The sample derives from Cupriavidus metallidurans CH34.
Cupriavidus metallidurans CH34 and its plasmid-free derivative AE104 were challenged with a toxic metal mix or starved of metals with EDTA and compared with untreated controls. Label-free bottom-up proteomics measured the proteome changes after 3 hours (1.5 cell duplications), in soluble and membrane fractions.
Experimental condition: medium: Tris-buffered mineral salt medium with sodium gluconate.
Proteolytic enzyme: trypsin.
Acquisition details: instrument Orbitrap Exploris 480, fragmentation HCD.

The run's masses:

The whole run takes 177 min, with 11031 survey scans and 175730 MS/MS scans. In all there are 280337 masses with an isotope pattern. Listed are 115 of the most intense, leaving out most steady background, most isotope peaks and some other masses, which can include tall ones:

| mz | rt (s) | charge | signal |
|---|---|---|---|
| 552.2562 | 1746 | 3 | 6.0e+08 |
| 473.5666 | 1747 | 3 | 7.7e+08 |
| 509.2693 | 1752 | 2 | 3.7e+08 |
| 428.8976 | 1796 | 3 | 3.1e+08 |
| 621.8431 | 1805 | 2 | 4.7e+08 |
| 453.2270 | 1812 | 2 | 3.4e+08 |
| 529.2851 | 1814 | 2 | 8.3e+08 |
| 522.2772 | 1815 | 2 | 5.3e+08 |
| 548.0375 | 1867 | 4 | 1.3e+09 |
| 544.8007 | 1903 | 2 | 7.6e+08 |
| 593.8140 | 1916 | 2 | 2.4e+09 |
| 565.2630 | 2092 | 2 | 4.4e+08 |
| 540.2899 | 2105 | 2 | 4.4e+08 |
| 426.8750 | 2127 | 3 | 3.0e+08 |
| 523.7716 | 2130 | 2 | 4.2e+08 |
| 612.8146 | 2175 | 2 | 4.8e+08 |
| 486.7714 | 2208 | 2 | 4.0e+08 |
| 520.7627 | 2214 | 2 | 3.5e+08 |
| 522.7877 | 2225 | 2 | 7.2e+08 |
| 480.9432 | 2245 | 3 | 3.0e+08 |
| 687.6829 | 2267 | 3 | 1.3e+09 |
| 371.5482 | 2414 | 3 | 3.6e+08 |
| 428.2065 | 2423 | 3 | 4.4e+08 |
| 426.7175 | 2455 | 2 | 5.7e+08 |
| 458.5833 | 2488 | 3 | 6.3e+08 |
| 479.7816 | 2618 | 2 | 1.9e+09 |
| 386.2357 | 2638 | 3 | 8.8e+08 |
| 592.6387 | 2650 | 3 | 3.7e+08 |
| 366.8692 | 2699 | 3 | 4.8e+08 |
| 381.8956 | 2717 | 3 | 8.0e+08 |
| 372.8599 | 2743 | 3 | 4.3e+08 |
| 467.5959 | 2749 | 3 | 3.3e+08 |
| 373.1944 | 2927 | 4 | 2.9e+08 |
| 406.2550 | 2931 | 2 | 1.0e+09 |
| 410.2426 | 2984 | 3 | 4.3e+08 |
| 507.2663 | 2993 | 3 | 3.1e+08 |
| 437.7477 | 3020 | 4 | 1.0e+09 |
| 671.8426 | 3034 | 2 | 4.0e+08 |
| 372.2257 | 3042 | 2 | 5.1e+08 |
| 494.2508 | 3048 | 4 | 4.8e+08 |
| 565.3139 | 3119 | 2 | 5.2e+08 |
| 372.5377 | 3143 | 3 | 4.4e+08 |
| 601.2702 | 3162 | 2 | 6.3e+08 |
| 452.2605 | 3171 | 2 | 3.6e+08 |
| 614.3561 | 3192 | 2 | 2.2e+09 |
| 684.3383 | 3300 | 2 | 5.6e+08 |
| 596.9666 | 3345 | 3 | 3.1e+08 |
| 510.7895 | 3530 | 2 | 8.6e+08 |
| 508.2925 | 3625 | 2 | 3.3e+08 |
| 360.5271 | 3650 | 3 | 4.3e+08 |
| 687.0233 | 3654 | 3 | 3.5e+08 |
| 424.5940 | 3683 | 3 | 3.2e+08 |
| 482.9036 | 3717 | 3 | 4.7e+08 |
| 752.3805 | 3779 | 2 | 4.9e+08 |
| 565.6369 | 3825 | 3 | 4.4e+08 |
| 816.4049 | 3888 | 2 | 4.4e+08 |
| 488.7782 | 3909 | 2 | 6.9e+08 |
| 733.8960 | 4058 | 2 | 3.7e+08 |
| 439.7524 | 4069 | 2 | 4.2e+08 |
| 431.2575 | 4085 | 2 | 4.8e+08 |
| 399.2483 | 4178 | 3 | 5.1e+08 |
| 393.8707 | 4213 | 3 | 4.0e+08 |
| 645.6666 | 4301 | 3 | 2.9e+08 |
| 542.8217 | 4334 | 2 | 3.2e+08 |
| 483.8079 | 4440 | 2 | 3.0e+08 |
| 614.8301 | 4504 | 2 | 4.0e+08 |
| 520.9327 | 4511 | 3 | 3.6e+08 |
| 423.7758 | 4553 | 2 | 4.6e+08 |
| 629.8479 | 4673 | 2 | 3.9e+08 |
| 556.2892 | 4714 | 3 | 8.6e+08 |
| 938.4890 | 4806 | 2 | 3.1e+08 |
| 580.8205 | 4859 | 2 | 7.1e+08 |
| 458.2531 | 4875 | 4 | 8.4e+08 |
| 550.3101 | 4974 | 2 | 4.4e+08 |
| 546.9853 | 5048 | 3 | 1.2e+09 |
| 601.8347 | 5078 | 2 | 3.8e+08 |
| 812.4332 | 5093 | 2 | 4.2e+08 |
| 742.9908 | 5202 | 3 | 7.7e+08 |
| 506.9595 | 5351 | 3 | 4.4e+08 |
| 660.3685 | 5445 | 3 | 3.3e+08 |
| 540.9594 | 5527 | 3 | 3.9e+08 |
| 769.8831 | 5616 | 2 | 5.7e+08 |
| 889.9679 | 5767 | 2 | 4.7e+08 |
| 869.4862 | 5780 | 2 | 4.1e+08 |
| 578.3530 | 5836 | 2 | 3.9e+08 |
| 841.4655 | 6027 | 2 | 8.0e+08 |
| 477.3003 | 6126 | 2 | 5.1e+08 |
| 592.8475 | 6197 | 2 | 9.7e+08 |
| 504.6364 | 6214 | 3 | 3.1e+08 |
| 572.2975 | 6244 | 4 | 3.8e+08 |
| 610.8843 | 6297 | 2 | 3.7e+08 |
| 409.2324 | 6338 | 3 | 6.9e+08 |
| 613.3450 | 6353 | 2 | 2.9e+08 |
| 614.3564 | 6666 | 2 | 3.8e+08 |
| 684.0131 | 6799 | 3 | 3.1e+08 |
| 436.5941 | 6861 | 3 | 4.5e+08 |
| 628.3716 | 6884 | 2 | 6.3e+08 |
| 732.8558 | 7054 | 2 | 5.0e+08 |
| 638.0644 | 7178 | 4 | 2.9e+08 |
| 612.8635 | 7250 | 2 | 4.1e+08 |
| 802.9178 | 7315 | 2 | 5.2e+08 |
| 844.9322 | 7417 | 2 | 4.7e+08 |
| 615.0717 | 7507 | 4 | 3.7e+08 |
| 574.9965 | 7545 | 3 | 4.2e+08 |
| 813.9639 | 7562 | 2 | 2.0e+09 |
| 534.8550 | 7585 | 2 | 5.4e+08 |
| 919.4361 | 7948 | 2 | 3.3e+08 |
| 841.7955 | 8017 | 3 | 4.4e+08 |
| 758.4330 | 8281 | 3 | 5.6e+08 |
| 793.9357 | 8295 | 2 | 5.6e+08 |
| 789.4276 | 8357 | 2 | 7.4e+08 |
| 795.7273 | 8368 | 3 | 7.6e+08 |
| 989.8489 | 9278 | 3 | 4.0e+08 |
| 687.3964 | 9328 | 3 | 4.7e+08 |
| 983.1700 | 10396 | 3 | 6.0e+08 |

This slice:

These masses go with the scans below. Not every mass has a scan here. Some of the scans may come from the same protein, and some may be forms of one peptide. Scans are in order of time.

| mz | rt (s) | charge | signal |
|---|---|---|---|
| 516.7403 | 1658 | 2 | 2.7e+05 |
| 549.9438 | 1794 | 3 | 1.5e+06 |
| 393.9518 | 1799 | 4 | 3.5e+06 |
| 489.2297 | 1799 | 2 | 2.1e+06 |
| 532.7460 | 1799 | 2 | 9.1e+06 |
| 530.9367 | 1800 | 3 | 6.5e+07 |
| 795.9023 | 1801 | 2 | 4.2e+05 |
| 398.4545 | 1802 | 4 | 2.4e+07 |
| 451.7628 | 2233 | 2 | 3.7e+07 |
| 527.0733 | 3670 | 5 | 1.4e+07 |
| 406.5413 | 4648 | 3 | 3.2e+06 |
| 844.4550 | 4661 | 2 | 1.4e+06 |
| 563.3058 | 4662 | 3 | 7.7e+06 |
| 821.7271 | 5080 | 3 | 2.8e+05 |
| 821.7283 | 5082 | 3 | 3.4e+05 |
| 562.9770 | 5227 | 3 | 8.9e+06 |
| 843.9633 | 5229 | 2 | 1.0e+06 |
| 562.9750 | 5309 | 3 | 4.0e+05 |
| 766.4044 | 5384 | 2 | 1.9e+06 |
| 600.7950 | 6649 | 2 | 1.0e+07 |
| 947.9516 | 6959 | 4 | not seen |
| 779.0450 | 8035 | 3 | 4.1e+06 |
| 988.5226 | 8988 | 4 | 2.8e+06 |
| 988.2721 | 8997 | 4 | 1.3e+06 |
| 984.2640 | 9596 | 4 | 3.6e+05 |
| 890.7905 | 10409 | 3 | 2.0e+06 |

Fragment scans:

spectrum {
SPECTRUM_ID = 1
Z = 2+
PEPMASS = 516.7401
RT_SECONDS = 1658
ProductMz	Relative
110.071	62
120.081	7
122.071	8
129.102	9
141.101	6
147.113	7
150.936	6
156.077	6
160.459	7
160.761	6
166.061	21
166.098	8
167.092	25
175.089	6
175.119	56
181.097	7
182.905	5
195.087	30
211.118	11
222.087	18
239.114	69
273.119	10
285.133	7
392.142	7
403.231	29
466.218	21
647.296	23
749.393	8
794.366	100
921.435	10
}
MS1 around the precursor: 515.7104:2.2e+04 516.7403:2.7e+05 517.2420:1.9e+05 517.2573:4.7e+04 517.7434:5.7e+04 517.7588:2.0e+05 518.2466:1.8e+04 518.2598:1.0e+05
Proposed peptide: THFEDIDR
Probability correct: 95%
Peak assignments: 110.071 -> immonium H, 120.081 -> immonium F, 175.119 -> y1, 211.118 -> a2, 239.114 -> b2, 273.119 -> y2-NH3, 285.133 -> internal HF, 392.142 -> internal FED, 403.231 -> y3, 466.218 -> y7++, 647.296 -> y5, 794.366 -> y6

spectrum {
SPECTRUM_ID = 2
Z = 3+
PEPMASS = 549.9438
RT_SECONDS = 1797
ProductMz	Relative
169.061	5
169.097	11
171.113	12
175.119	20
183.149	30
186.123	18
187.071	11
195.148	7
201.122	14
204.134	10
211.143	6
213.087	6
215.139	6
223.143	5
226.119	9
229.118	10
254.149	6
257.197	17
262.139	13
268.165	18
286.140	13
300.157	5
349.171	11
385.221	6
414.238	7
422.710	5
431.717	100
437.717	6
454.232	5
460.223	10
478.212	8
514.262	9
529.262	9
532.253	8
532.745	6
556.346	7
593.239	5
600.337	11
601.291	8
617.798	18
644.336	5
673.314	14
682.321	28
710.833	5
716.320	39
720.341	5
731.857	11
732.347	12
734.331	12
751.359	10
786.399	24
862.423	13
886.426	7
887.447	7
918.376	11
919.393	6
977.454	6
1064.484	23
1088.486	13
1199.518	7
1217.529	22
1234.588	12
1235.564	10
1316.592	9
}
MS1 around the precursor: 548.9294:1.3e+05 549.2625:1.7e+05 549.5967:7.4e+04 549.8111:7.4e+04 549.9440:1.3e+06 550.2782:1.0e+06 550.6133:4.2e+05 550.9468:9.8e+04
Proposed peptide: (+57.02)-KVEGISDIRDESDK
Probability correct: 45%
Could also be: K(+57.02)VEGISDIRDESDK (45%)
Localization is not certain.
Peak assignments (first sequence): 169.061 -> internal EG-H2O, 171.113 -> internal GI, 186.123 -> b1, 187.071 -> internal EG, 201.122 -> internal IS, 229.118 -> internal VE, 257.197 -> a2, 262.139 -> y2, 268.165 -> b2-NH3, 286.140 -> internal VEG, 300.157 -> internal EGI, 349.171 -> y3, 385.221 -> internal DIR, 414.238 -> b3, 422.710 -> y7-H2O++, 431.717 -> y7++, 454.232 -> b4-NH3, 478.212 -> y4, 514.262 -> internal IRDE, 532.745 -> y9++, 593.239 -> y5, 617.798 -> y11++, 673.314 -> y12-H2O++, 682.321 -> y12++, 731.857 -> y13++, 751.359 -> b13++, 786.399 -> b7, 862.423 -> y7, 977.454 -> y8, 1064.484 -> y9, 1234.588 -> y11

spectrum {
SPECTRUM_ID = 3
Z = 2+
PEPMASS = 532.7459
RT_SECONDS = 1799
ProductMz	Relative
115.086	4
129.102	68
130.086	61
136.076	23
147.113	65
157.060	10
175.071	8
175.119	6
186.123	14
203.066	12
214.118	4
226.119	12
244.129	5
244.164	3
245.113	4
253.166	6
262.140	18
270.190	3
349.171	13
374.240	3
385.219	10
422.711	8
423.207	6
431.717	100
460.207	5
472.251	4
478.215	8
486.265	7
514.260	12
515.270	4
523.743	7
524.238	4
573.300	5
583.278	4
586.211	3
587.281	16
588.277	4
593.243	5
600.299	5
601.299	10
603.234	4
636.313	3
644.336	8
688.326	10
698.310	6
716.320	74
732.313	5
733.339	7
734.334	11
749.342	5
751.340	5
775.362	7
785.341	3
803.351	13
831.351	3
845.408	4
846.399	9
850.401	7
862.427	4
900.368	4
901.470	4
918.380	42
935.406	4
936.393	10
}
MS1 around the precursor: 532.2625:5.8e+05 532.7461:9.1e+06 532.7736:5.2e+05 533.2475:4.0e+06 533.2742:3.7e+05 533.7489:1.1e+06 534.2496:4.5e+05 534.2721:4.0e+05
Proposed peptide: SDIRDESDK
Probability correct: 99%
Peak assignments: 129.102 -> y1-H2O, 130.086 -> y1-NH3, 147.113 -> y1, 175.071 -> a2, 203.066 -> b2, 244.129 -> y2-H2O, 245.113 -> y2-NH3, 262.140 -> y2, 270.190 -> internal IR, 349.171 -> y3, 385.219 -> internal DIR, 422.711 -> y7-H2O++, 423.207 -> y7-NH3++, 431.717 -> y7++, 460.207 -> y4-H2O, 472.251 -> b4, 478.215 -> y4, 514.260 -> internal IRDE, 523.743 -> parent-H2O++, 524.238 -> parent-NH3++, 587.281 -> b5, 593.243 -> y5, 688.326 -> a6, 698.310 -> b6-H2O, 716.320 -> b6, 732.313 -> y6-NH3, 749.342 -> y6, 775.362 -> a7, 785.341 -> b7-H2O, 803.351 -> b7, 845.408 -> y7-NH3, 862.427 -> y7, 900.368 -> b8-H2O, 918.380 -> b8

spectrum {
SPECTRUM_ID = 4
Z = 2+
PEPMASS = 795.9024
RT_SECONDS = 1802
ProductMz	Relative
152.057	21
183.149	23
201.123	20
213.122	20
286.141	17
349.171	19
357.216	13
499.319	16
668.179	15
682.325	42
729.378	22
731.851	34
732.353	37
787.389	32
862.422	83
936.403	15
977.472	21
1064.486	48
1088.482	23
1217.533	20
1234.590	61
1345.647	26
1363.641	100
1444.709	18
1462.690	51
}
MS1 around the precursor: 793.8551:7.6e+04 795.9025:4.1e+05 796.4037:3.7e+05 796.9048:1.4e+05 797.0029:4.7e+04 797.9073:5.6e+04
Compared with scan 3, the neutral mass is about 526.31 Da heavier. The peaks in common include that scan's y3 and y7. Moved by the same mass: scan 3's b2 to 729.378 (b7 here), b8 to 1444.709 (b13 here).
Proposed peptide: KVEGISDIRDESDK
Probability correct: 99%
Peak assignments: 201.123 -> internal IS, 286.141 -> internal VEG, 349.171 -> y3, 357.216 -> b3, 682.325 -> y12++, 729.378 -> b7, 731.851 -> y13++, 732.353 -> y13++ isotope, 787.389 -> parent-NH3++, 862.422 -> y7, 977.472 -> y8, 1064.486 -> y9, 1234.590 -> y11, 1345.647 -> y12-H2O, 1363.641 -> y12, 1444.709 -> b13, 1462.690 -> y13

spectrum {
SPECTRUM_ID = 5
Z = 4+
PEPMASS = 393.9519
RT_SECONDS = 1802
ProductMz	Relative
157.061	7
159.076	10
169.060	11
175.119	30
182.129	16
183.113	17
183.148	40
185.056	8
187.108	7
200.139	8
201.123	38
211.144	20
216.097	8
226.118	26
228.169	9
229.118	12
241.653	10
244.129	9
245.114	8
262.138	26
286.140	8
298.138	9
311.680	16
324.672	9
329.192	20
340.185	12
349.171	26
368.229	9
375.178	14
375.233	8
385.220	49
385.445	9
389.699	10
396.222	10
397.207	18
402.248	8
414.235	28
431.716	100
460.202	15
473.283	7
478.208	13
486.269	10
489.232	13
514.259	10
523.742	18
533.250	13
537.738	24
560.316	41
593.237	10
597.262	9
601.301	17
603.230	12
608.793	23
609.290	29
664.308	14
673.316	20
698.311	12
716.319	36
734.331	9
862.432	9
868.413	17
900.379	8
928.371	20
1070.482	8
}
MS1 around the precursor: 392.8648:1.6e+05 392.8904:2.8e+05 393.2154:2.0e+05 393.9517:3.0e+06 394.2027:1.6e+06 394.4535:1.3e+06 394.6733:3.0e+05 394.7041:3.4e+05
Compared with scan 4, this peptide measures about 18.01 Da lighter. The peaks in common include scan 4's y3 and y7. Moved by the same mass, divided by the ion's charge: scan 4's y12++ to 673.316.
Proposed peptide: KVEGIS(-18.01)DIRDESDK
Probability correct: 80%
Could also be: KVEGISD(-18.01)IRDESDK (10%)
Localization is not certain.
Peak assignments (first sequence): 211.144 -> b2-NH3, 228.169 -> b2, 244.129 -> y2-H2O, 245.114 -> y2-NH3, 262.138 -> y2, 286.140 -> internal VEG, 298.138 -> internal IS(-18.01)D, 340.185 -> b3-NH3, 349.171 -> y3, 375.178 -> y6++, 385.220 -> internal DIR, 389.699 -> parent-NH3++++, 396.222 -> b4-H2O, 397.207 -> b4-NH3, 414.235 -> b4, 431.716 -> y7++, 460.202 -> y4-H2O, 478.208 -> y4, 489.232 -> y8++, 514.259 -> internal IRDE, 523.742 -> y9++, 593.237 -> y5, 608.793 -> y11++, 609.290 -> y11++ isotope, 664.308 -> y12-H2O++, 673.316 -> y12++, 862.432 -> y7

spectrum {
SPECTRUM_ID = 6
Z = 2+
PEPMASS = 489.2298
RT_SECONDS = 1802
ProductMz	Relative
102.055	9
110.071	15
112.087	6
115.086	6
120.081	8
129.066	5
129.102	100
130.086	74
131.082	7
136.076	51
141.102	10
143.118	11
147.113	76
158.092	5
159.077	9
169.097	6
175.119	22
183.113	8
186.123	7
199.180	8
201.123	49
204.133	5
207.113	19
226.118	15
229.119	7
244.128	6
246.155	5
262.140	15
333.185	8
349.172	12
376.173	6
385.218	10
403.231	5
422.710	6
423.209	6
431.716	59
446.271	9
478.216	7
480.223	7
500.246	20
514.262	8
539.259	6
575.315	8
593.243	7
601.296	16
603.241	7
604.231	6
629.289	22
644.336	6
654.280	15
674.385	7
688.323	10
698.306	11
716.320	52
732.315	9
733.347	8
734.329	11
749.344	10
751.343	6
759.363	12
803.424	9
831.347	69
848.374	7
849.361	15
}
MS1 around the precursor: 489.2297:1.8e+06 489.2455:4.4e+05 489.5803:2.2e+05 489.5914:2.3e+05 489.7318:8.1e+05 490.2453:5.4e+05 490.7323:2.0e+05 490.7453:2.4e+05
Compared with scan 3, the neutral mass is about 87.03 Da lighter. The two peak together, so the shorter may have broken off the longer in the ion source. Shared peaks include that scan's y1, y2, y3, y4, y5, y6 and y7++. Shifted by that mass: that scan's b4 to 385.218 (b3 here), b5 to 500.246 (b4 here), b6 to 629.289 (b5 here), b7 to 716.320 (b6 here), b8 to 831.347 (b7 here).
Proposed peptide: DIRDESDK
Probability correct: 99%
Peak assignments: 102.055 -> immonium E, 112.087 -> immonium R-NH3, 129.102 -> y1-H2O, 130.086 -> y1-NH3, 147.113 -> y1, 201.123 -> a2, 229.119 -> b2, 244.128 -> y2-H2O, 262.140 -> y2, 349.172 -> y3, 385.218 -> b3, 422.710 -> y7-H2O++, 423.209 -> y7-NH3++, 431.716 -> y7++, 478.216 -> y4, 480.223 -> parent-H2O++, 500.246 -> b4, 514.262 -> internal IRDE, 593.243 -> y5, 601.296 -> a5, 629.289 -> b5, 688.323 -> a6, 698.306 -> b6-H2O, 716.320 -> b6, 732.315 -> y6-NH3, 749.344 -> y6, 831.347 -> b7

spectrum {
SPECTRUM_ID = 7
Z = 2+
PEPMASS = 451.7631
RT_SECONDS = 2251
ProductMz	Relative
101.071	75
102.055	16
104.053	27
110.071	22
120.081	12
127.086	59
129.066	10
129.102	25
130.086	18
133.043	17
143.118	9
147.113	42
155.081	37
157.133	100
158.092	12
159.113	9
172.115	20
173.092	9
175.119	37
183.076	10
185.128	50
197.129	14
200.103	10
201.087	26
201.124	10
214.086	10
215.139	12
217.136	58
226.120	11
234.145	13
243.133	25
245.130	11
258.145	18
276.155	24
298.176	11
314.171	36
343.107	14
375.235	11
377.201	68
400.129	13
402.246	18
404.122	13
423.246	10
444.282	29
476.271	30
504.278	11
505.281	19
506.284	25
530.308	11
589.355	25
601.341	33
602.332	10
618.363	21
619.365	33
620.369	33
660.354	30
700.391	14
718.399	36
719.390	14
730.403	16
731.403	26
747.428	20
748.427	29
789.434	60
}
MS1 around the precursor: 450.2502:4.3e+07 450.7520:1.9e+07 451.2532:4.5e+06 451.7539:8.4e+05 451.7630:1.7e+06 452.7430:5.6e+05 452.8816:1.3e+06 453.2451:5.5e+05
Proposed peptide: IAELVTEK
Probability correct: 99%
Peak assignments: 102.055 -> immonium E, 129.102 -> y1-H2O, 130.086 -> y1-NH3, 147.113 -> y1, 157.133 -> a2, 185.128 -> b2, 258.145 -> y2-H2O, 276.155 -> y2, 314.171 -> b3, 377.201 -> y3, 476.271 -> y4, 589.355 -> y5, 700.391 -> y6-H2O, 718.399 -> y6, 789.434 -> y7

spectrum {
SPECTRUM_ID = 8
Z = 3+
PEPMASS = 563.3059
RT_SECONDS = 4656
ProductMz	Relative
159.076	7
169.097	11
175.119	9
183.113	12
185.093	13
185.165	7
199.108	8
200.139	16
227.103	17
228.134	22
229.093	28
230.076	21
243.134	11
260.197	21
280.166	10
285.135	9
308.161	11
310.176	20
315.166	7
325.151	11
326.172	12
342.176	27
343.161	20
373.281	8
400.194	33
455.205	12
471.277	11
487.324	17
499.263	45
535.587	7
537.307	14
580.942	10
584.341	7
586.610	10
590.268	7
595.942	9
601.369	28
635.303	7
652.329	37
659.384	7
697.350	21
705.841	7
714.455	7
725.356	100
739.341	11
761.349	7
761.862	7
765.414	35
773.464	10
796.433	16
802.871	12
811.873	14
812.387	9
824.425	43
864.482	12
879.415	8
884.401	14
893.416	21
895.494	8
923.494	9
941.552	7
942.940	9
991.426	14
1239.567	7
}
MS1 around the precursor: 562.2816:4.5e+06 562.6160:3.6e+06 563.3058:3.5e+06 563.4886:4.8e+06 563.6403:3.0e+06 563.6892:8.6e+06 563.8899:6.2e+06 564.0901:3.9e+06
Proposed peptide: RNEVPEVVLN(+0.98)NLYK
Probability correct: 90%
Could also be: RNEVPEVVLNN(+0.98)LYK (5%)
Localization is not certain.
Peak assignments (first sequence): 308.161 -> internal EVP-H2O, 310.176 -> y2, 325.151 -> internal NEV-H2O, 326.172 -> internal EVP, 343.161 -> internal NEV, 400.194 -> b3, 499.263 -> b4, 537.307 -> y4, 635.303 -> y5-NH3, 652.329 -> y5, 725.356 -> b6, 765.414 -> y6, 796.433 -> a7, 824.425 -> b7, 864.482 -> y7, 895.494 -> a8, 923.494 -> b8

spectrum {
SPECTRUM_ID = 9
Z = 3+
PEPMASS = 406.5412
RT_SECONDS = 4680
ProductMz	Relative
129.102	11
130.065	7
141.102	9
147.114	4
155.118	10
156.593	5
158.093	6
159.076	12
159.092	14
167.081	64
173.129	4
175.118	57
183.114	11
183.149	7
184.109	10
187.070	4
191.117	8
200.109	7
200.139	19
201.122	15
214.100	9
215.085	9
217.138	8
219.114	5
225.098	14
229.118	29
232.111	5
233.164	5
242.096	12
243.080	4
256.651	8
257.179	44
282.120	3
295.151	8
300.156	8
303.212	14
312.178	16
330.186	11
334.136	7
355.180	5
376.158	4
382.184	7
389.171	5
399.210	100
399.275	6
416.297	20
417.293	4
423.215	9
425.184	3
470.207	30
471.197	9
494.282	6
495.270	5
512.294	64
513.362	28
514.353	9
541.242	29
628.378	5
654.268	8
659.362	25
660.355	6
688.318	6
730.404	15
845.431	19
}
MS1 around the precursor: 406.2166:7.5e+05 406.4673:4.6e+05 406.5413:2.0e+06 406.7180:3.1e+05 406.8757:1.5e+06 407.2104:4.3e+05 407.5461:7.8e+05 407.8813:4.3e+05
Proposed peptide: QMLDAFLSHR
Probability correct: 99%
Peak assignments: 156.593 -> y2++, 158.093 -> y1-NH3, 159.076 -> internal DA-CO, 173.129 -> internal LS-CO, 175.118 -> y1, 183.114 -> internal LS-H2O, 187.070 -> internal DA, 191.117 -> internal AF-CO, 200.109 -> y3++, 201.122 -> internal LS, 219.114 -> internal AF, 225.098 -> internal SH, 229.118 -> internal LD, 232.111 -> a2, 242.096 -> b2-H2O, 243.080 -> b2-NH3, 256.651 -> y4++, 295.151 -> y2-NH3, 300.156 -> internal LDA, 312.178 -> y2, 330.186 -> y5++, 355.180 -> b3-H2O, 382.184 -> y3-NH3, 399.210 -> y3, 423.215 -> y7++, 470.207 -> b4-H2O, 494.282 -> y4-H2O, 495.270 -> y4-NH3, 512.294 -> y4, 541.242 -> b5-H2O, 659.362 -> y5, 688.318 -> b6-H2O, 730.404 -> y6, 845.431 -> y7

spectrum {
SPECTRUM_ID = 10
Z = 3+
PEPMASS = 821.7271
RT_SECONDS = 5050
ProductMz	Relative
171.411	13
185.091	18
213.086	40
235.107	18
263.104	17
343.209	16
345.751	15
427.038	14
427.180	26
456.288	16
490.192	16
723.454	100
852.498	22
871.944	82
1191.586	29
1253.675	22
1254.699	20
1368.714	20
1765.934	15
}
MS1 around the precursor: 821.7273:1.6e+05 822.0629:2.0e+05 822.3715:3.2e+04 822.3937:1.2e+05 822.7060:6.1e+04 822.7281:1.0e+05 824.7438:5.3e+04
Proposed peptide: ETVDFEPNYDGSEKEPGILPAR
Probability correct: 90%
Peak assignments: 213.086 -> b2-H2O, 235.107 -> internal DF-CO, 263.104 -> internal DF, 343.209 -> y3, 427.180 -> b4-H2O, 456.288 -> y4, 490.192 -> internal PNYD, 723.454 -> y7, 852.498 -> y8, 871.944 -> y16++, 1253.675 -> y12, 1368.714 -> y13

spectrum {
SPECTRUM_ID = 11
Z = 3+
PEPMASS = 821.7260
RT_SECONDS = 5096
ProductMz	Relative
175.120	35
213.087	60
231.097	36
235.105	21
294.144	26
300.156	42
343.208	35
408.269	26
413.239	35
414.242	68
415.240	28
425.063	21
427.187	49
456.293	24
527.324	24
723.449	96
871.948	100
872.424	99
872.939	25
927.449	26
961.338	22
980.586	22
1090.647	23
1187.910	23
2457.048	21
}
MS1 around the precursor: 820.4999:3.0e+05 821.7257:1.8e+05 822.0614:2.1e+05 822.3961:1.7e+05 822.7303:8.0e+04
Same precursor as scan 10. Recurring here: scan 10's y3, y4, y7 and y16++.
Proposed peptide: ETVDFEPNYDGSEKEPGILPAR
Probability correct: 90%
Peak assignments: 175.120 -> y1, 213.087 -> b2-H2O, 231.097 -> b2, 343.208 -> y3, 427.187 -> b4-H2O, 456.293 -> y4, 723.449 -> y7, 871.948 -> y16++, 927.449 -> y17-H2O++, 980.586 -> y9

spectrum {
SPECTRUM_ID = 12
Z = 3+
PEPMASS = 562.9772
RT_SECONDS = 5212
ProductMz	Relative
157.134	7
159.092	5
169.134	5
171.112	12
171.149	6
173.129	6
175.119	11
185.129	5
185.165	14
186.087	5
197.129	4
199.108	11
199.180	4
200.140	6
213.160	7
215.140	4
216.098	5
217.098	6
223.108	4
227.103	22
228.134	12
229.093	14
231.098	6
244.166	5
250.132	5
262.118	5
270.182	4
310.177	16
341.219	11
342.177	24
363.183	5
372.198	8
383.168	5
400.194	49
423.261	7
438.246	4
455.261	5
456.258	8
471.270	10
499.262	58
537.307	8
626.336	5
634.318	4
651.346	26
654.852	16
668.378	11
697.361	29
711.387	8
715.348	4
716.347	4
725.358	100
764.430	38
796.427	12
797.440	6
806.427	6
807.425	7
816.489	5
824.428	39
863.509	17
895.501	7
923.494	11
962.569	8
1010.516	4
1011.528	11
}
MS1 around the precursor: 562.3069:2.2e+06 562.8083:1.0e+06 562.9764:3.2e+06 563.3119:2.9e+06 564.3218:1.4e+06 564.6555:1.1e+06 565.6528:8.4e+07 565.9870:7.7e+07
Relative to scan 8, the neutral mass is about 0.99 Da lighter. Recurring here: scan 8's b3, b4, b6, b7, b8, y2 and y4. Moved by the same mass: that scan's y5 to 651.346, y6 to 764.430.
Proposed peptide: RNEVPEVVLNNLYK
Probability correct: 99%
Peak assignments: 169.134 -> internal VP-CO, 185.165 -> internal VL-CO, 197.129 -> internal VP, 199.108 -> internal PE-CO, 200.140 -> internal LN-CO, 213.160 -> internal VL, 227.103 -> internal PE, 228.134 -> internal LN, 229.093 -> internal NN, 250.132 -> b4++, 310.177 -> y2, 342.177 -> internal LNN, 363.183 -> b6++, 372.198 -> a3, 383.168 -> b3-NH3, 400.194 -> b3, 423.261 -> y3, 455.261 -> internal LNNL, 471.270 -> a4, 499.262 -> b4, 537.307 -> y4, 634.318 -> y5-NH3, 651.346 -> y5, 697.361 -> a6, 725.358 -> b6, 764.430 -> y6, 796.427 -> a7, 824.428 -> b7, 895.501 -> a8, 923.494 -> b8, 962.569 -> y8

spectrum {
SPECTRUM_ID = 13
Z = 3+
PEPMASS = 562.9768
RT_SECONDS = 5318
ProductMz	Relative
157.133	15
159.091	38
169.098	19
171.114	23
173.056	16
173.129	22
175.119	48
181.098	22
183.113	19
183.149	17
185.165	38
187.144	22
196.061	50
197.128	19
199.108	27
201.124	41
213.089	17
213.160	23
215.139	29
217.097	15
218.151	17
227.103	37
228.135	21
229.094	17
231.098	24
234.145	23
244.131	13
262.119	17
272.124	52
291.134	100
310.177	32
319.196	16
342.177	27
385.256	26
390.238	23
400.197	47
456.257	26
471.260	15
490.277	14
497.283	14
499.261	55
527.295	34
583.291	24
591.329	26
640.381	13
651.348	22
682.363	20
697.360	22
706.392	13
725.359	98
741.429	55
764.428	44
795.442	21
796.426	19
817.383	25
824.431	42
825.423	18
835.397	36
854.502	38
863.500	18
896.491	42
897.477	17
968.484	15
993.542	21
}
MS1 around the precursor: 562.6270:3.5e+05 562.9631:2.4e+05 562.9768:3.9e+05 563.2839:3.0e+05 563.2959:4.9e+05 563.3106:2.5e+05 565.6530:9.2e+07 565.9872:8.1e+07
The same precursor as scan 12, but 2 min later. The peaks in common include scan 12's b3, b4, b6, b7, y2, y5 and y6.
Proposed peptide: RNEVPEVVLNNLYK
Probability correct: 99%
Peak assignments: 310.177 -> y2, 400.197 -> b3, 499.261 -> b4, 651.348 -> y5, 697.360 -> a6, 725.359 -> b6, 764.428 -> y6, 824.431 -> b7, 863.500 -> y7
Probably co-isolated: MPTLVAMAYK [z=2] - 583.291 -> y5, 682.363 -> y6, 795.442 -> y7, 896.491 -> y8, 993.542 -> y9

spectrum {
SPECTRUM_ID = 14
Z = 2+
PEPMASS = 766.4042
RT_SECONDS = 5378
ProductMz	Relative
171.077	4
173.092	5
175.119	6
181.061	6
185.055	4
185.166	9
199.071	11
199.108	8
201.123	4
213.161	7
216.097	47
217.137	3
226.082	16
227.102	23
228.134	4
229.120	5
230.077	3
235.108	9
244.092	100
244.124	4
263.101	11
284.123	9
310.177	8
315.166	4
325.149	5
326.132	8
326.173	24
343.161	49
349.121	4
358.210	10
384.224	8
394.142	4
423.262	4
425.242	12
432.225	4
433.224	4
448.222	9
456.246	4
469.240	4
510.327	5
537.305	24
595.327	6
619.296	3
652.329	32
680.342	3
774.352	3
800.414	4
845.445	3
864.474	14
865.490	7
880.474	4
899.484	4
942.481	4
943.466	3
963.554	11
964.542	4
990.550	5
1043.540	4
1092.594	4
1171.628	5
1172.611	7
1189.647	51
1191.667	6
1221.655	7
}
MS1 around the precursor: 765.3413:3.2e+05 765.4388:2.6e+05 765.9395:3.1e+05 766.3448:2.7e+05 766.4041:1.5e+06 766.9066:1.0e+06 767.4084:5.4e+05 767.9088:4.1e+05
Against scan 8, this peptide measures about 156.10 Da lighter. Shared peaks include that scan's y2, y4, y5 and y7. Shifted by that mass: scan 8's b3 to 244.092 (b2 here), b4 to 343.161 (b3 here).
Proposed peptide: NEVPEVVLN(+0.98)NLYK
Probability correct: 95%
Peak assignments: 185.166 -> internal VL-CO, 199.108 -> internal PE-CO, 201.123 -> internal EV-CO, 213.161 -> internal VL, 216.097 -> a2, 226.082 -> b2-H2O, 227.102 -> internal PE, 228.134 -> internal NL, 229.120 -> internal EV, 230.077 -> internal N(+0.98)N, 244.092 -> b2, 310.177 -> y2, 315.166 -> a3, 325.149 -> b3-H2O, 326.132 -> b3-NH3, 326.173 -> internal EVP, 343.161 -> b3, 423.262 -> y3, 425.242 -> internal VPEV, 456.246 -> internal LN(+0.98)NL, 537.305 -> y4, 595.327 -> y10++, 652.329 -> y5, 864.474 -> y7, 880.474 -> b8, 963.554 -> y8, 1092.594 -> y9, 1171.628 -> y10-H2O, 1172.611 -> y10-NH3, 1189.647 -> y10

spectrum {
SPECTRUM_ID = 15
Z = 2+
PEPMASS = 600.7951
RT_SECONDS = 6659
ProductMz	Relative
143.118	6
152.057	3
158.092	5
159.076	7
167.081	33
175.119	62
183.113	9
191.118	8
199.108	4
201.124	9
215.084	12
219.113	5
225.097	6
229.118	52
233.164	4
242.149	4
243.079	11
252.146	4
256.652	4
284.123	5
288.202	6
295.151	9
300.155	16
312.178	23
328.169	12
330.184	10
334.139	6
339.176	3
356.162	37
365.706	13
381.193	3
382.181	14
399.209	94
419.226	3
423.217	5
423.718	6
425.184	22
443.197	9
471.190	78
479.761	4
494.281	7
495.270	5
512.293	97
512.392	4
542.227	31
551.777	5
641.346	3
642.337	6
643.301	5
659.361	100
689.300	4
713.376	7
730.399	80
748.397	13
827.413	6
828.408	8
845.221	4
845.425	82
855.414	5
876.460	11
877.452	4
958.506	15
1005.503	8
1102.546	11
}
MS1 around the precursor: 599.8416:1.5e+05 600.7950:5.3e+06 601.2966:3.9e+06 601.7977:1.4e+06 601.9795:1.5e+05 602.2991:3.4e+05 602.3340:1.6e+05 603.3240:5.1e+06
Against scan 9, this peptide measures about 17.03 Da lighter. Shared peaks include scan 9's y2, y3, y4, y5, y5++, y6, y7 and y7++.
Proposed peptide: (-17.03)-QMLDAFLSHR
Probability correct: 99%
Peak assignments: 158.092 -> y1-NH3, 175.119 -> y1, 183.113 -> internal LS-H2O, 191.118 -> internal AF-CO, 201.124 -> internal LS, 215.084 -> a2, 219.113 -> internal AF, 225.097 -> internal SH, 229.118 -> internal LD, 243.079 -> b2, 295.151 -> y2-NH3, 300.155 -> internal LDA, 312.178 -> y2, 328.169 -> a3, 330.184 -> y5++, 334.139 -> internal DAF, 356.162 -> b3, 365.706 -> y6++, 382.181 -> y3-NH3, 399.209 -> y3, 419.226 -> internal AFLS, 423.217 -> y7++, 423.718 -> y7++ isotope, 443.197 -> a4, 471.190 -> b4, 479.761 -> y8++, 494.281 -> y4-H2O, 495.270 -> y4-NH3, 512.293 -> y4, 542.227 -> b5, 641.346 -> y5-H2O, 642.337 -> y5-NH3, 659.361 -> y5, 689.300 -> b6, 713.376 -> y6-NH3, 730.399 -> y6, 827.413 -> y7-H2O, 845.425 -> y7, 958.506 -> y8

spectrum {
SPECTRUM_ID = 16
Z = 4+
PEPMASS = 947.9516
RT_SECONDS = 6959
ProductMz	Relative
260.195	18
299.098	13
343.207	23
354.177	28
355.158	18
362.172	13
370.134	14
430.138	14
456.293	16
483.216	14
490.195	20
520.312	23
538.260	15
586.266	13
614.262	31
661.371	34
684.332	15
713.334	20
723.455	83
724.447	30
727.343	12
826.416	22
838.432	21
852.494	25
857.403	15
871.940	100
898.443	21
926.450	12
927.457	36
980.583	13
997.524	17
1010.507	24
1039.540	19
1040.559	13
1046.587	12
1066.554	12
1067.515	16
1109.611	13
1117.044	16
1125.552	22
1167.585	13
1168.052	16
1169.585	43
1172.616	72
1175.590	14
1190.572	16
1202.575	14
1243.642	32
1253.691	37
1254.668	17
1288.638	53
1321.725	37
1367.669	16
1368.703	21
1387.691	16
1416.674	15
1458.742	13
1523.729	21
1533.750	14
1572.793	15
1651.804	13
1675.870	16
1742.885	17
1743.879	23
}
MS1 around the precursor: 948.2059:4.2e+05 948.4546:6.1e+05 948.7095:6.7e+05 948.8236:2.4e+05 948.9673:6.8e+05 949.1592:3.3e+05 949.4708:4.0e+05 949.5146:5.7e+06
Proposed peptide: no confident match

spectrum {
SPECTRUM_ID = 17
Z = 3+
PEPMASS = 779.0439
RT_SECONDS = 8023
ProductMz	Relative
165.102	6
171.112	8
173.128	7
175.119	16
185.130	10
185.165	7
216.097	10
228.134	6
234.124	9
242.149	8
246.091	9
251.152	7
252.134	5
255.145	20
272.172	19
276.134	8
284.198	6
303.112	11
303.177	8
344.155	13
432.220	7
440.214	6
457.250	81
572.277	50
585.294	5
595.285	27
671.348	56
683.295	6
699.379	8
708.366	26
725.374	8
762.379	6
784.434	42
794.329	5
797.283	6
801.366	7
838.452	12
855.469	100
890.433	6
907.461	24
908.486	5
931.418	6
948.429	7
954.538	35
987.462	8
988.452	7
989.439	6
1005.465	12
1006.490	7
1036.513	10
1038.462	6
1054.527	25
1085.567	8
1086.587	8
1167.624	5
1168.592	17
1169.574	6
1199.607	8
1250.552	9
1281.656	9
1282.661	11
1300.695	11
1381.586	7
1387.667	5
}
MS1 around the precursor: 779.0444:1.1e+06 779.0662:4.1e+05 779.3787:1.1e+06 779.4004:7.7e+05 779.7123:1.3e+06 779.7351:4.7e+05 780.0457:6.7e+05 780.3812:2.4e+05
Proposed peptide: NTQLQDTFGMNMVALVDGQPR
Probability correct: 99%
Peak assignments: 171.112 -> internal VA, 175.119 -> y1, 185.130 -> internal AL, 216.097 -> b2, 242.149 -> internal QL, 246.091 -> internal MN, 255.145 -> y2-NH3, 272.172 -> y2, 284.198 -> internal VAL, 303.112 -> internal GMN, 344.155 -> b3, 440.214 -> b4-NH3, 457.250 -> y4, 572.277 -> y5, 585.294 -> b5, 671.348 -> y6, 683.295 -> b6-NH3, 784.434 -> y7, 801.366 -> b7, 838.452 -> y8-NH3, 855.469 -> y8, 931.418 -> b8-NH3, 948.429 -> b8, 954.538 -> y9, 987.462 -> b9-H2O, 988.452 -> b9-NH3, 1005.465 -> b9, 1085.567 -> y10, 1199.607 -> y11, 1250.552 -> b11, 1381.586 -> b12, 1387.667 -> y13
Probably co-isolated: AGFQAIHLSEINFQALYEQR [z=3] - 276.134 -> b3, 303.177 -> y2, 432.220 -> y3, 595.285 -> y4, 708.366 -> y5, 725.374 -> b7, 907.461 -> y7, 1054.527 -> b10, 1281.656 -> b12

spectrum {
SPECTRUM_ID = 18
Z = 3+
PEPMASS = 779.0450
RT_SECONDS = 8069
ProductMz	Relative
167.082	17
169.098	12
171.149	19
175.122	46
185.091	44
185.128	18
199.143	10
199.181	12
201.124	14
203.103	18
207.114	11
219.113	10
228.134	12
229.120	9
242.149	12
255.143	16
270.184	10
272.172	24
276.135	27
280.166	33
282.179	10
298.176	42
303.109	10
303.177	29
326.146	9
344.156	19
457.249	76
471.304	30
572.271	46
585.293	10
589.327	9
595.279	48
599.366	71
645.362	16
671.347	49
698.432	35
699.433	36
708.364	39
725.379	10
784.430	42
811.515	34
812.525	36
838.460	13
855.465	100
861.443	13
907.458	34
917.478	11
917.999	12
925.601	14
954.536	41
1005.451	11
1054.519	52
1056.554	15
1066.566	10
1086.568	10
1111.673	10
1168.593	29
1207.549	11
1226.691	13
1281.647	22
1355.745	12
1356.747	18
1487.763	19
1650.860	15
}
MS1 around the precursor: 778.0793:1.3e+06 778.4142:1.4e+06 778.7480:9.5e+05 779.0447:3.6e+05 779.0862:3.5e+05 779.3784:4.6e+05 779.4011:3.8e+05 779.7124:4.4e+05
Same precursor as scan 17. Recurring here: scan 17's b9, y1, y2, y5, y6, y7, y8 and y9.
Proposed peptide: NTQLQDTFGMNMVALVDGQPR
Probability correct: 99%
Peak assignments: 175.122 -> y1, 255.143 -> y2-NH3, 272.172 -> y2, 326.146 -> b3-H2O, 344.156 -> b3, 572.271 -> y5, 585.293 -> b5, 671.347 -> y6, 784.430 -> y7, 855.465 -> y8, 954.536 -> y9, 1005.451 -> b9
Probably co-isolated: TTPSIIAYMEDGEILVGAPAKR [z=3] - 203.103 -> b2, 471.304 -> y4, 599.366 -> y6, 698.432 -> y7, 811.515 -> y8

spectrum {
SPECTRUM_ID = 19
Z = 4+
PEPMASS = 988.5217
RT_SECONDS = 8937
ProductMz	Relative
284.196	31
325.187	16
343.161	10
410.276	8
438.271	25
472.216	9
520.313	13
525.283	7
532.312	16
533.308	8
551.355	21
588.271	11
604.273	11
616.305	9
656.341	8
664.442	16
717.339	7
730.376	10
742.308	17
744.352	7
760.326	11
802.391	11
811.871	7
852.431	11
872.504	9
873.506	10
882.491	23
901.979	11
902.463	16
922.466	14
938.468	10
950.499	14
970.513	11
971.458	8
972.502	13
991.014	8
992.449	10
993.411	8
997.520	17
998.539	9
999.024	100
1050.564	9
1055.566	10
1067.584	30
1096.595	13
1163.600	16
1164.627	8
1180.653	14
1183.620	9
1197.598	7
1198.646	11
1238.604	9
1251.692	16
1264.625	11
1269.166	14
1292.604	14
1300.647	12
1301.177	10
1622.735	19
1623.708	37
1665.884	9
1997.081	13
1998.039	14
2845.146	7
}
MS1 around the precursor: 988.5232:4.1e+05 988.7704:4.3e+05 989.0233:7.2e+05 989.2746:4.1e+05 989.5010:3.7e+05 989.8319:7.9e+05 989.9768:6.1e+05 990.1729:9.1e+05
Proposed peptide: IPNLLIN(+0.98)GSSGIAVGM(+15.99)ATNIPPHNLNEVVDAC(+57.02)LHLLR at M+1
Probability correct: 90%
Peak assignments: 284.196 -> internal IAV, 325.187 -> b3, 343.161 -> internal NEV, 410.276 -> a4, 438.271 -> b4, 551.355 -> b5, 664.442 -> b6, 882.491 -> y7, 901.979 -> y15++, 950.499 -> y16++, 997.520 -> y8, 999.024 -> y17++, 1050.564 -> b11-NH3, 1055.566 -> y18++, 1067.584 -> b11, 1096.595 -> y9, 1180.653 -> b12, 1198.646 -> y21++, 1251.692 -> b13, 1300.647 -> y23++, 1665.884 -> y14

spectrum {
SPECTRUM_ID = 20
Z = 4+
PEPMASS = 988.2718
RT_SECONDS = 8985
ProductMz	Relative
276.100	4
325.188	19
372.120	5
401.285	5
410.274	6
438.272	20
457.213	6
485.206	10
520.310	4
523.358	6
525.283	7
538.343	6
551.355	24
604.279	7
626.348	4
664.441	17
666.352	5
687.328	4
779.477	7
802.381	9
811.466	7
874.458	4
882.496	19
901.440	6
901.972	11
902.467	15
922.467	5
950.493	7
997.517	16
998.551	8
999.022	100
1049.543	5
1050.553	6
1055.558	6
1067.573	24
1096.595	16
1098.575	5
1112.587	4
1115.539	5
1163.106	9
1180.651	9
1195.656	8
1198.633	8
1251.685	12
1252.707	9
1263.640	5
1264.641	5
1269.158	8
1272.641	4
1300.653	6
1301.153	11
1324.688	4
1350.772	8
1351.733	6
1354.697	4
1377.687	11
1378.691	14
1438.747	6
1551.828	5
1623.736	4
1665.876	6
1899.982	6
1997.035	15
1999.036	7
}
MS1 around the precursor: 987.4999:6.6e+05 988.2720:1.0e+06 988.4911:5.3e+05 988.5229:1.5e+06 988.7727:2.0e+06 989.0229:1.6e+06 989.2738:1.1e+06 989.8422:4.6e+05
Proposed peptide: IPNLLIN(+0.98)GSSGIAVGM(+15.99)ATNIPPHNLNEVVDAC(+57.02)LHLLR
Probability correct: 95%
Peak assignments: 276.100 -> internal GM(+15.99)A, 325.188 -> b3, 401.285 -> y3, 410.274 -> a4, 438.272 -> b4, 523.358 -> a5, 538.343 -> y4, 551.355 -> b5, 664.441 -> b6, 666.352 -> y17+++, 779.477 -> b7, 811.466 -> y6, 882.496 -> y7, 901.972 -> y15++, 902.467 -> y15++ isotope, 950.493 -> y16++, 997.517 -> y8, 999.022 -> y17++, 1050.553 -> b11-NH3, 1055.558 -> y18++, 1067.573 -> b11, 1096.595 -> y9, 1112.587 -> y19++, 1163.106 -> y20++, 1180.651 -> b12, 1195.656 -> y10, 1198.633 -> y21++, 1251.685 -> b13, 1263.640 -> y22-NH3++, 1300.653 -> y23++, 1301.153 -> y23++ isotope, 1324.688 -> y11, 1350.772 -> b14, 1438.747 -> y12, 1551.828 -> y13, 1665.876 -> y14, 1899.982 -> y16, 1997.035 -> y17

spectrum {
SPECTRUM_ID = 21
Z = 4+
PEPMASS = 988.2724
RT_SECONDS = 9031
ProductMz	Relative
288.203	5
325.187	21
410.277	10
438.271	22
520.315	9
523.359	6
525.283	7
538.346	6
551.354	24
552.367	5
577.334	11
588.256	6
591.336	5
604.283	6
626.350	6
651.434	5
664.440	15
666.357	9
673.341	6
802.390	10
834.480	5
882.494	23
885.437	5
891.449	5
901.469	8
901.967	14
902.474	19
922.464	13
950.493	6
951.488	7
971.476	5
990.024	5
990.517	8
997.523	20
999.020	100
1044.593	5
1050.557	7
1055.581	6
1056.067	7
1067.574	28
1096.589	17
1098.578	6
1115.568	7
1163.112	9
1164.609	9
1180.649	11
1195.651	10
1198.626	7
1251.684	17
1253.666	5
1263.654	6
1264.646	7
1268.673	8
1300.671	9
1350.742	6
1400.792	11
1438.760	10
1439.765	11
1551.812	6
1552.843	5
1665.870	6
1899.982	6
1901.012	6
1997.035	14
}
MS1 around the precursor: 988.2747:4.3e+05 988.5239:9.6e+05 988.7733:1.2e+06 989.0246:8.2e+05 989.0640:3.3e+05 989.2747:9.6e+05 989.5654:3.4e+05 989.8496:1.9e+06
Same precursor as scan 20. The peaks in common include that scan's y16++, y17, y17++, y17+++, y18++, y20++, y21++ and y23++.
Proposed peptide: IPNLLIN(+0.98)GSSGIAVGM(+15.99)ATNIPPHNLNEVVDAC(+57.02)LHLLR
Probability correct: 90%
Peak assignments: 288.203 -> y2, 325.187 -> b3, 410.277 -> a4, 438.271 -> b4, 523.359 -> a5, 538.346 -> y4, 551.354 -> b5, 651.434 -> y5, 664.440 -> b6, 666.357 -> y17+++, 673.341 -> internal PPHNLN, 882.494 -> y7, 901.967 -> y15++, 902.474 -> y15++ isotope, 950.493 -> y16++, 990.024 -> y17-H2O++, 990.517 -> y17-NH3++, 997.523 -> y8, 999.020 -> y17++, 1050.557 -> b11-NH3, 1055.581 -> y18++, 1067.574 -> b11, 1096.589 -> y9, 1163.112 -> y20++, 1180.649 -> b12, 1195.651 -> y10, 1198.626 -> y21++, 1251.684 -> b13, 1300.671 -> y23++, 1350.742 -> b14, 1438.760 -> y12, 1439.765 -> y12 isotope, 1551.812 -> y13, 1665.870 -> y14, 1899.982 -> y16, 1997.035 -> y17

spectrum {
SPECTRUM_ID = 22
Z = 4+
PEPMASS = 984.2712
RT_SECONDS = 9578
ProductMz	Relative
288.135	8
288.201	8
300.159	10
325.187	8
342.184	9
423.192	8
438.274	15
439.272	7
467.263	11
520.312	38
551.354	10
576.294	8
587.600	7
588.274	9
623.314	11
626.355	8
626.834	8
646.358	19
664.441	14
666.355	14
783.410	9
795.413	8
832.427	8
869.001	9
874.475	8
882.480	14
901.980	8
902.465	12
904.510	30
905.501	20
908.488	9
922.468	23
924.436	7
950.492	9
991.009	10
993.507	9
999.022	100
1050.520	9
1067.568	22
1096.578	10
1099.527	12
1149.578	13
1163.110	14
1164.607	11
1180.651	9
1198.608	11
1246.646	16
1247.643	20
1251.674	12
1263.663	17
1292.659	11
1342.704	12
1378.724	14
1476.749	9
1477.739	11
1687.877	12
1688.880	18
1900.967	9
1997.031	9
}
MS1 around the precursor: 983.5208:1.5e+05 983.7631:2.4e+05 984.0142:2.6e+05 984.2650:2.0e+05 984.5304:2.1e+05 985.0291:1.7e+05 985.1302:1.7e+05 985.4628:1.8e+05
Relative to scan 20, this peptide measures about 16.00 Da lighter. The peaks in common include that scan's y9, y15++, y16++, y17, y17++, y17+++, y20++ and y21++. Shifted by that mass, divided by the ion's charge: that scan's y23++ to 1292.659.
Proposed peptide: IPNLLIN(+0.98)GSSGIAVGMATNIPPHNLNEVVDAC(+57.02)LHLLR
Probability correct: 80%
Peak assignments: 288.135 -> internal VGM, 288.201 -> y2, 325.187 -> b3, 438.274 -> b4, 551.354 -> b5, 664.441 -> b6, 666.355 -> y17+++, 882.480 -> y7, 901.980 -> y15++, 905.501 -> b9-H2O, 950.492 -> y16++, 993.507 -> b10-NH3, 999.022 -> y17++, 1067.568 -> b11, 1096.578 -> y9, 1163.110 -> y20++, 1180.651 -> b12, 1198.608 -> y21++, 1251.674 -> b13, 1292.659 -> y23++, 1997.031 -> y17

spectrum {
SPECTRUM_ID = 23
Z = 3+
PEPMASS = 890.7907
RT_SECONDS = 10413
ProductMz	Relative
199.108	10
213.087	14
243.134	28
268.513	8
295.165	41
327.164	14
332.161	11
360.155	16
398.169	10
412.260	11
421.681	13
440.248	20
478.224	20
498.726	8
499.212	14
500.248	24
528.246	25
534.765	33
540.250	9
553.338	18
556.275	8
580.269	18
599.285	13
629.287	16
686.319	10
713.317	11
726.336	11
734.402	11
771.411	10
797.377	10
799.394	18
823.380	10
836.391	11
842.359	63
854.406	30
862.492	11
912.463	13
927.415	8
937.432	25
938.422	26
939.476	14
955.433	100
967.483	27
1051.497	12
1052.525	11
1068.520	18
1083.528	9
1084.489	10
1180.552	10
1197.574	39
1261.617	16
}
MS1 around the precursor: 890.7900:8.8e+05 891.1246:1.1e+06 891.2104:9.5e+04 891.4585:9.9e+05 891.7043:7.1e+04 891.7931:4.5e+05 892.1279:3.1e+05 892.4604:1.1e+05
Proposed peptide: NPDATVDELIELVPAPDFPTAGIIY
Probability correct: 90%
Peak assignments: 199.108 -> internal PT, 213.087 -> internal PD, 243.134 -> internal EL, 295.165 -> y2, 327.164 -> internal PTAG, 360.155 -> internal PDF, 398.169 -> b4, 440.248 -> internal PTAGI, 499.212 -> b5, 528.246 -> internal PAPDF, 553.338 -> internal PTAGII, 580.269 -> b6-H2O, 713.317 -> b7, 734.402 -> y7, 842.359 -> b8, 937.432 -> b9-H2O, 938.422 -> b9-NH3, 955.433 -> b9, 1051.497 -> b10-NH3, 1068.520 -> b10, 1180.552 -> b11-NH3, 1197.574 -> b11

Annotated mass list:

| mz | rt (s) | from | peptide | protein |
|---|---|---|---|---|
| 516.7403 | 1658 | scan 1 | THFEDIDR | gyrA |
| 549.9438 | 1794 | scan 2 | (+57.02)-KVEGISDIRDESDK (site uncertain) | gyrA |
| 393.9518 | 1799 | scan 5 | KVEGIS(-18.01)DIRDESDK (site uncertain) | gyrA |
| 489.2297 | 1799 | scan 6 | DIRDESDK | gyrA |
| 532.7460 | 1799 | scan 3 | SDIRDESDK | gyrA |
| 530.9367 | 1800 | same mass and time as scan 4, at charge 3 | KVEGISDIRDESDK | gyrA |
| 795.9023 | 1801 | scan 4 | KVEGISDIRDESDK | gyrA |
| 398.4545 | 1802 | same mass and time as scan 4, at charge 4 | KVEGISDIRDESDK | gyrA |
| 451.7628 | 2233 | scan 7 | IAELVTEK | gyrA |
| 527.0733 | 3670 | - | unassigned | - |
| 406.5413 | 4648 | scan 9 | QMLDAFLSHR | gyrA |
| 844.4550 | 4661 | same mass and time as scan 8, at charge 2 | RNEVPEVVLN(+0.98)NLYK (site uncertain) | gyrA |
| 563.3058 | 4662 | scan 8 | RNEVPEVVLN(+0.98)NLYK (site uncertain) | gyrA |
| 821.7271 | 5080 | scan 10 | ETVDFEPNYDGSEKEPGILPAR | gyrA |
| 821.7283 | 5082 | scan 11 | ETVDFEPNYDGSEKEPGILPAR | gyrA |
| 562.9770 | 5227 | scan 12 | RNEVPEVVLNNLYK | gyrA |
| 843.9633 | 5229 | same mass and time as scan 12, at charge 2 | RNEVPEVVLNNLYK | gyrA |
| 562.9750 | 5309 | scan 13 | RNEVPEVVLNNLYK | gyrA |
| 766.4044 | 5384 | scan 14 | NEVPEVVLN(+0.98)NLYK | gyrA |
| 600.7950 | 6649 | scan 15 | (-17.03)-QMLDAFLSHR | gyrA |
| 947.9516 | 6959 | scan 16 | unassigned | - |
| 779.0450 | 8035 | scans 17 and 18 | NTQLQDTFGMNMVALVDGQPR | gyrA |
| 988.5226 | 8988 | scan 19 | IPNLLIN(+0.98)GSSGIAVGM(+15.99)ATNIPPHNLNEVVDAC(+57.02)LHLLR at M+1 | gyrA |
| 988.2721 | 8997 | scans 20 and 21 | IPNLLIN(+0.98)GSSGIAVGM(+15.99)ATNIPPHNLNEVVDAC(+57.02)LHLLR | gyrA |
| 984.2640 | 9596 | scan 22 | IPNLLIN(+0.98)GSSGIAVGMATNIPPHNLNEVVDAC(+57.02)LHLLR (uncertain) | gyrA, if the peptide is right |
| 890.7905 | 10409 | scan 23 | NPDATVDELIELVPAPDFPTAGIIY | gyrA |

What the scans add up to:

- Scans 1, 2, 3, 4, 5, 6, 7, 8, 9, 10, 11, 12, 13, 14, 15, 17, 18, 19, 20, 21 and 23: 12 peptides of DNA gyrase subunit A (gyrA, Q1LQH7). These scans cover residues 141-224, 246-253, 277-298, 309-343 and 349-358 of its 897 residues. Scan 22 may belong here too.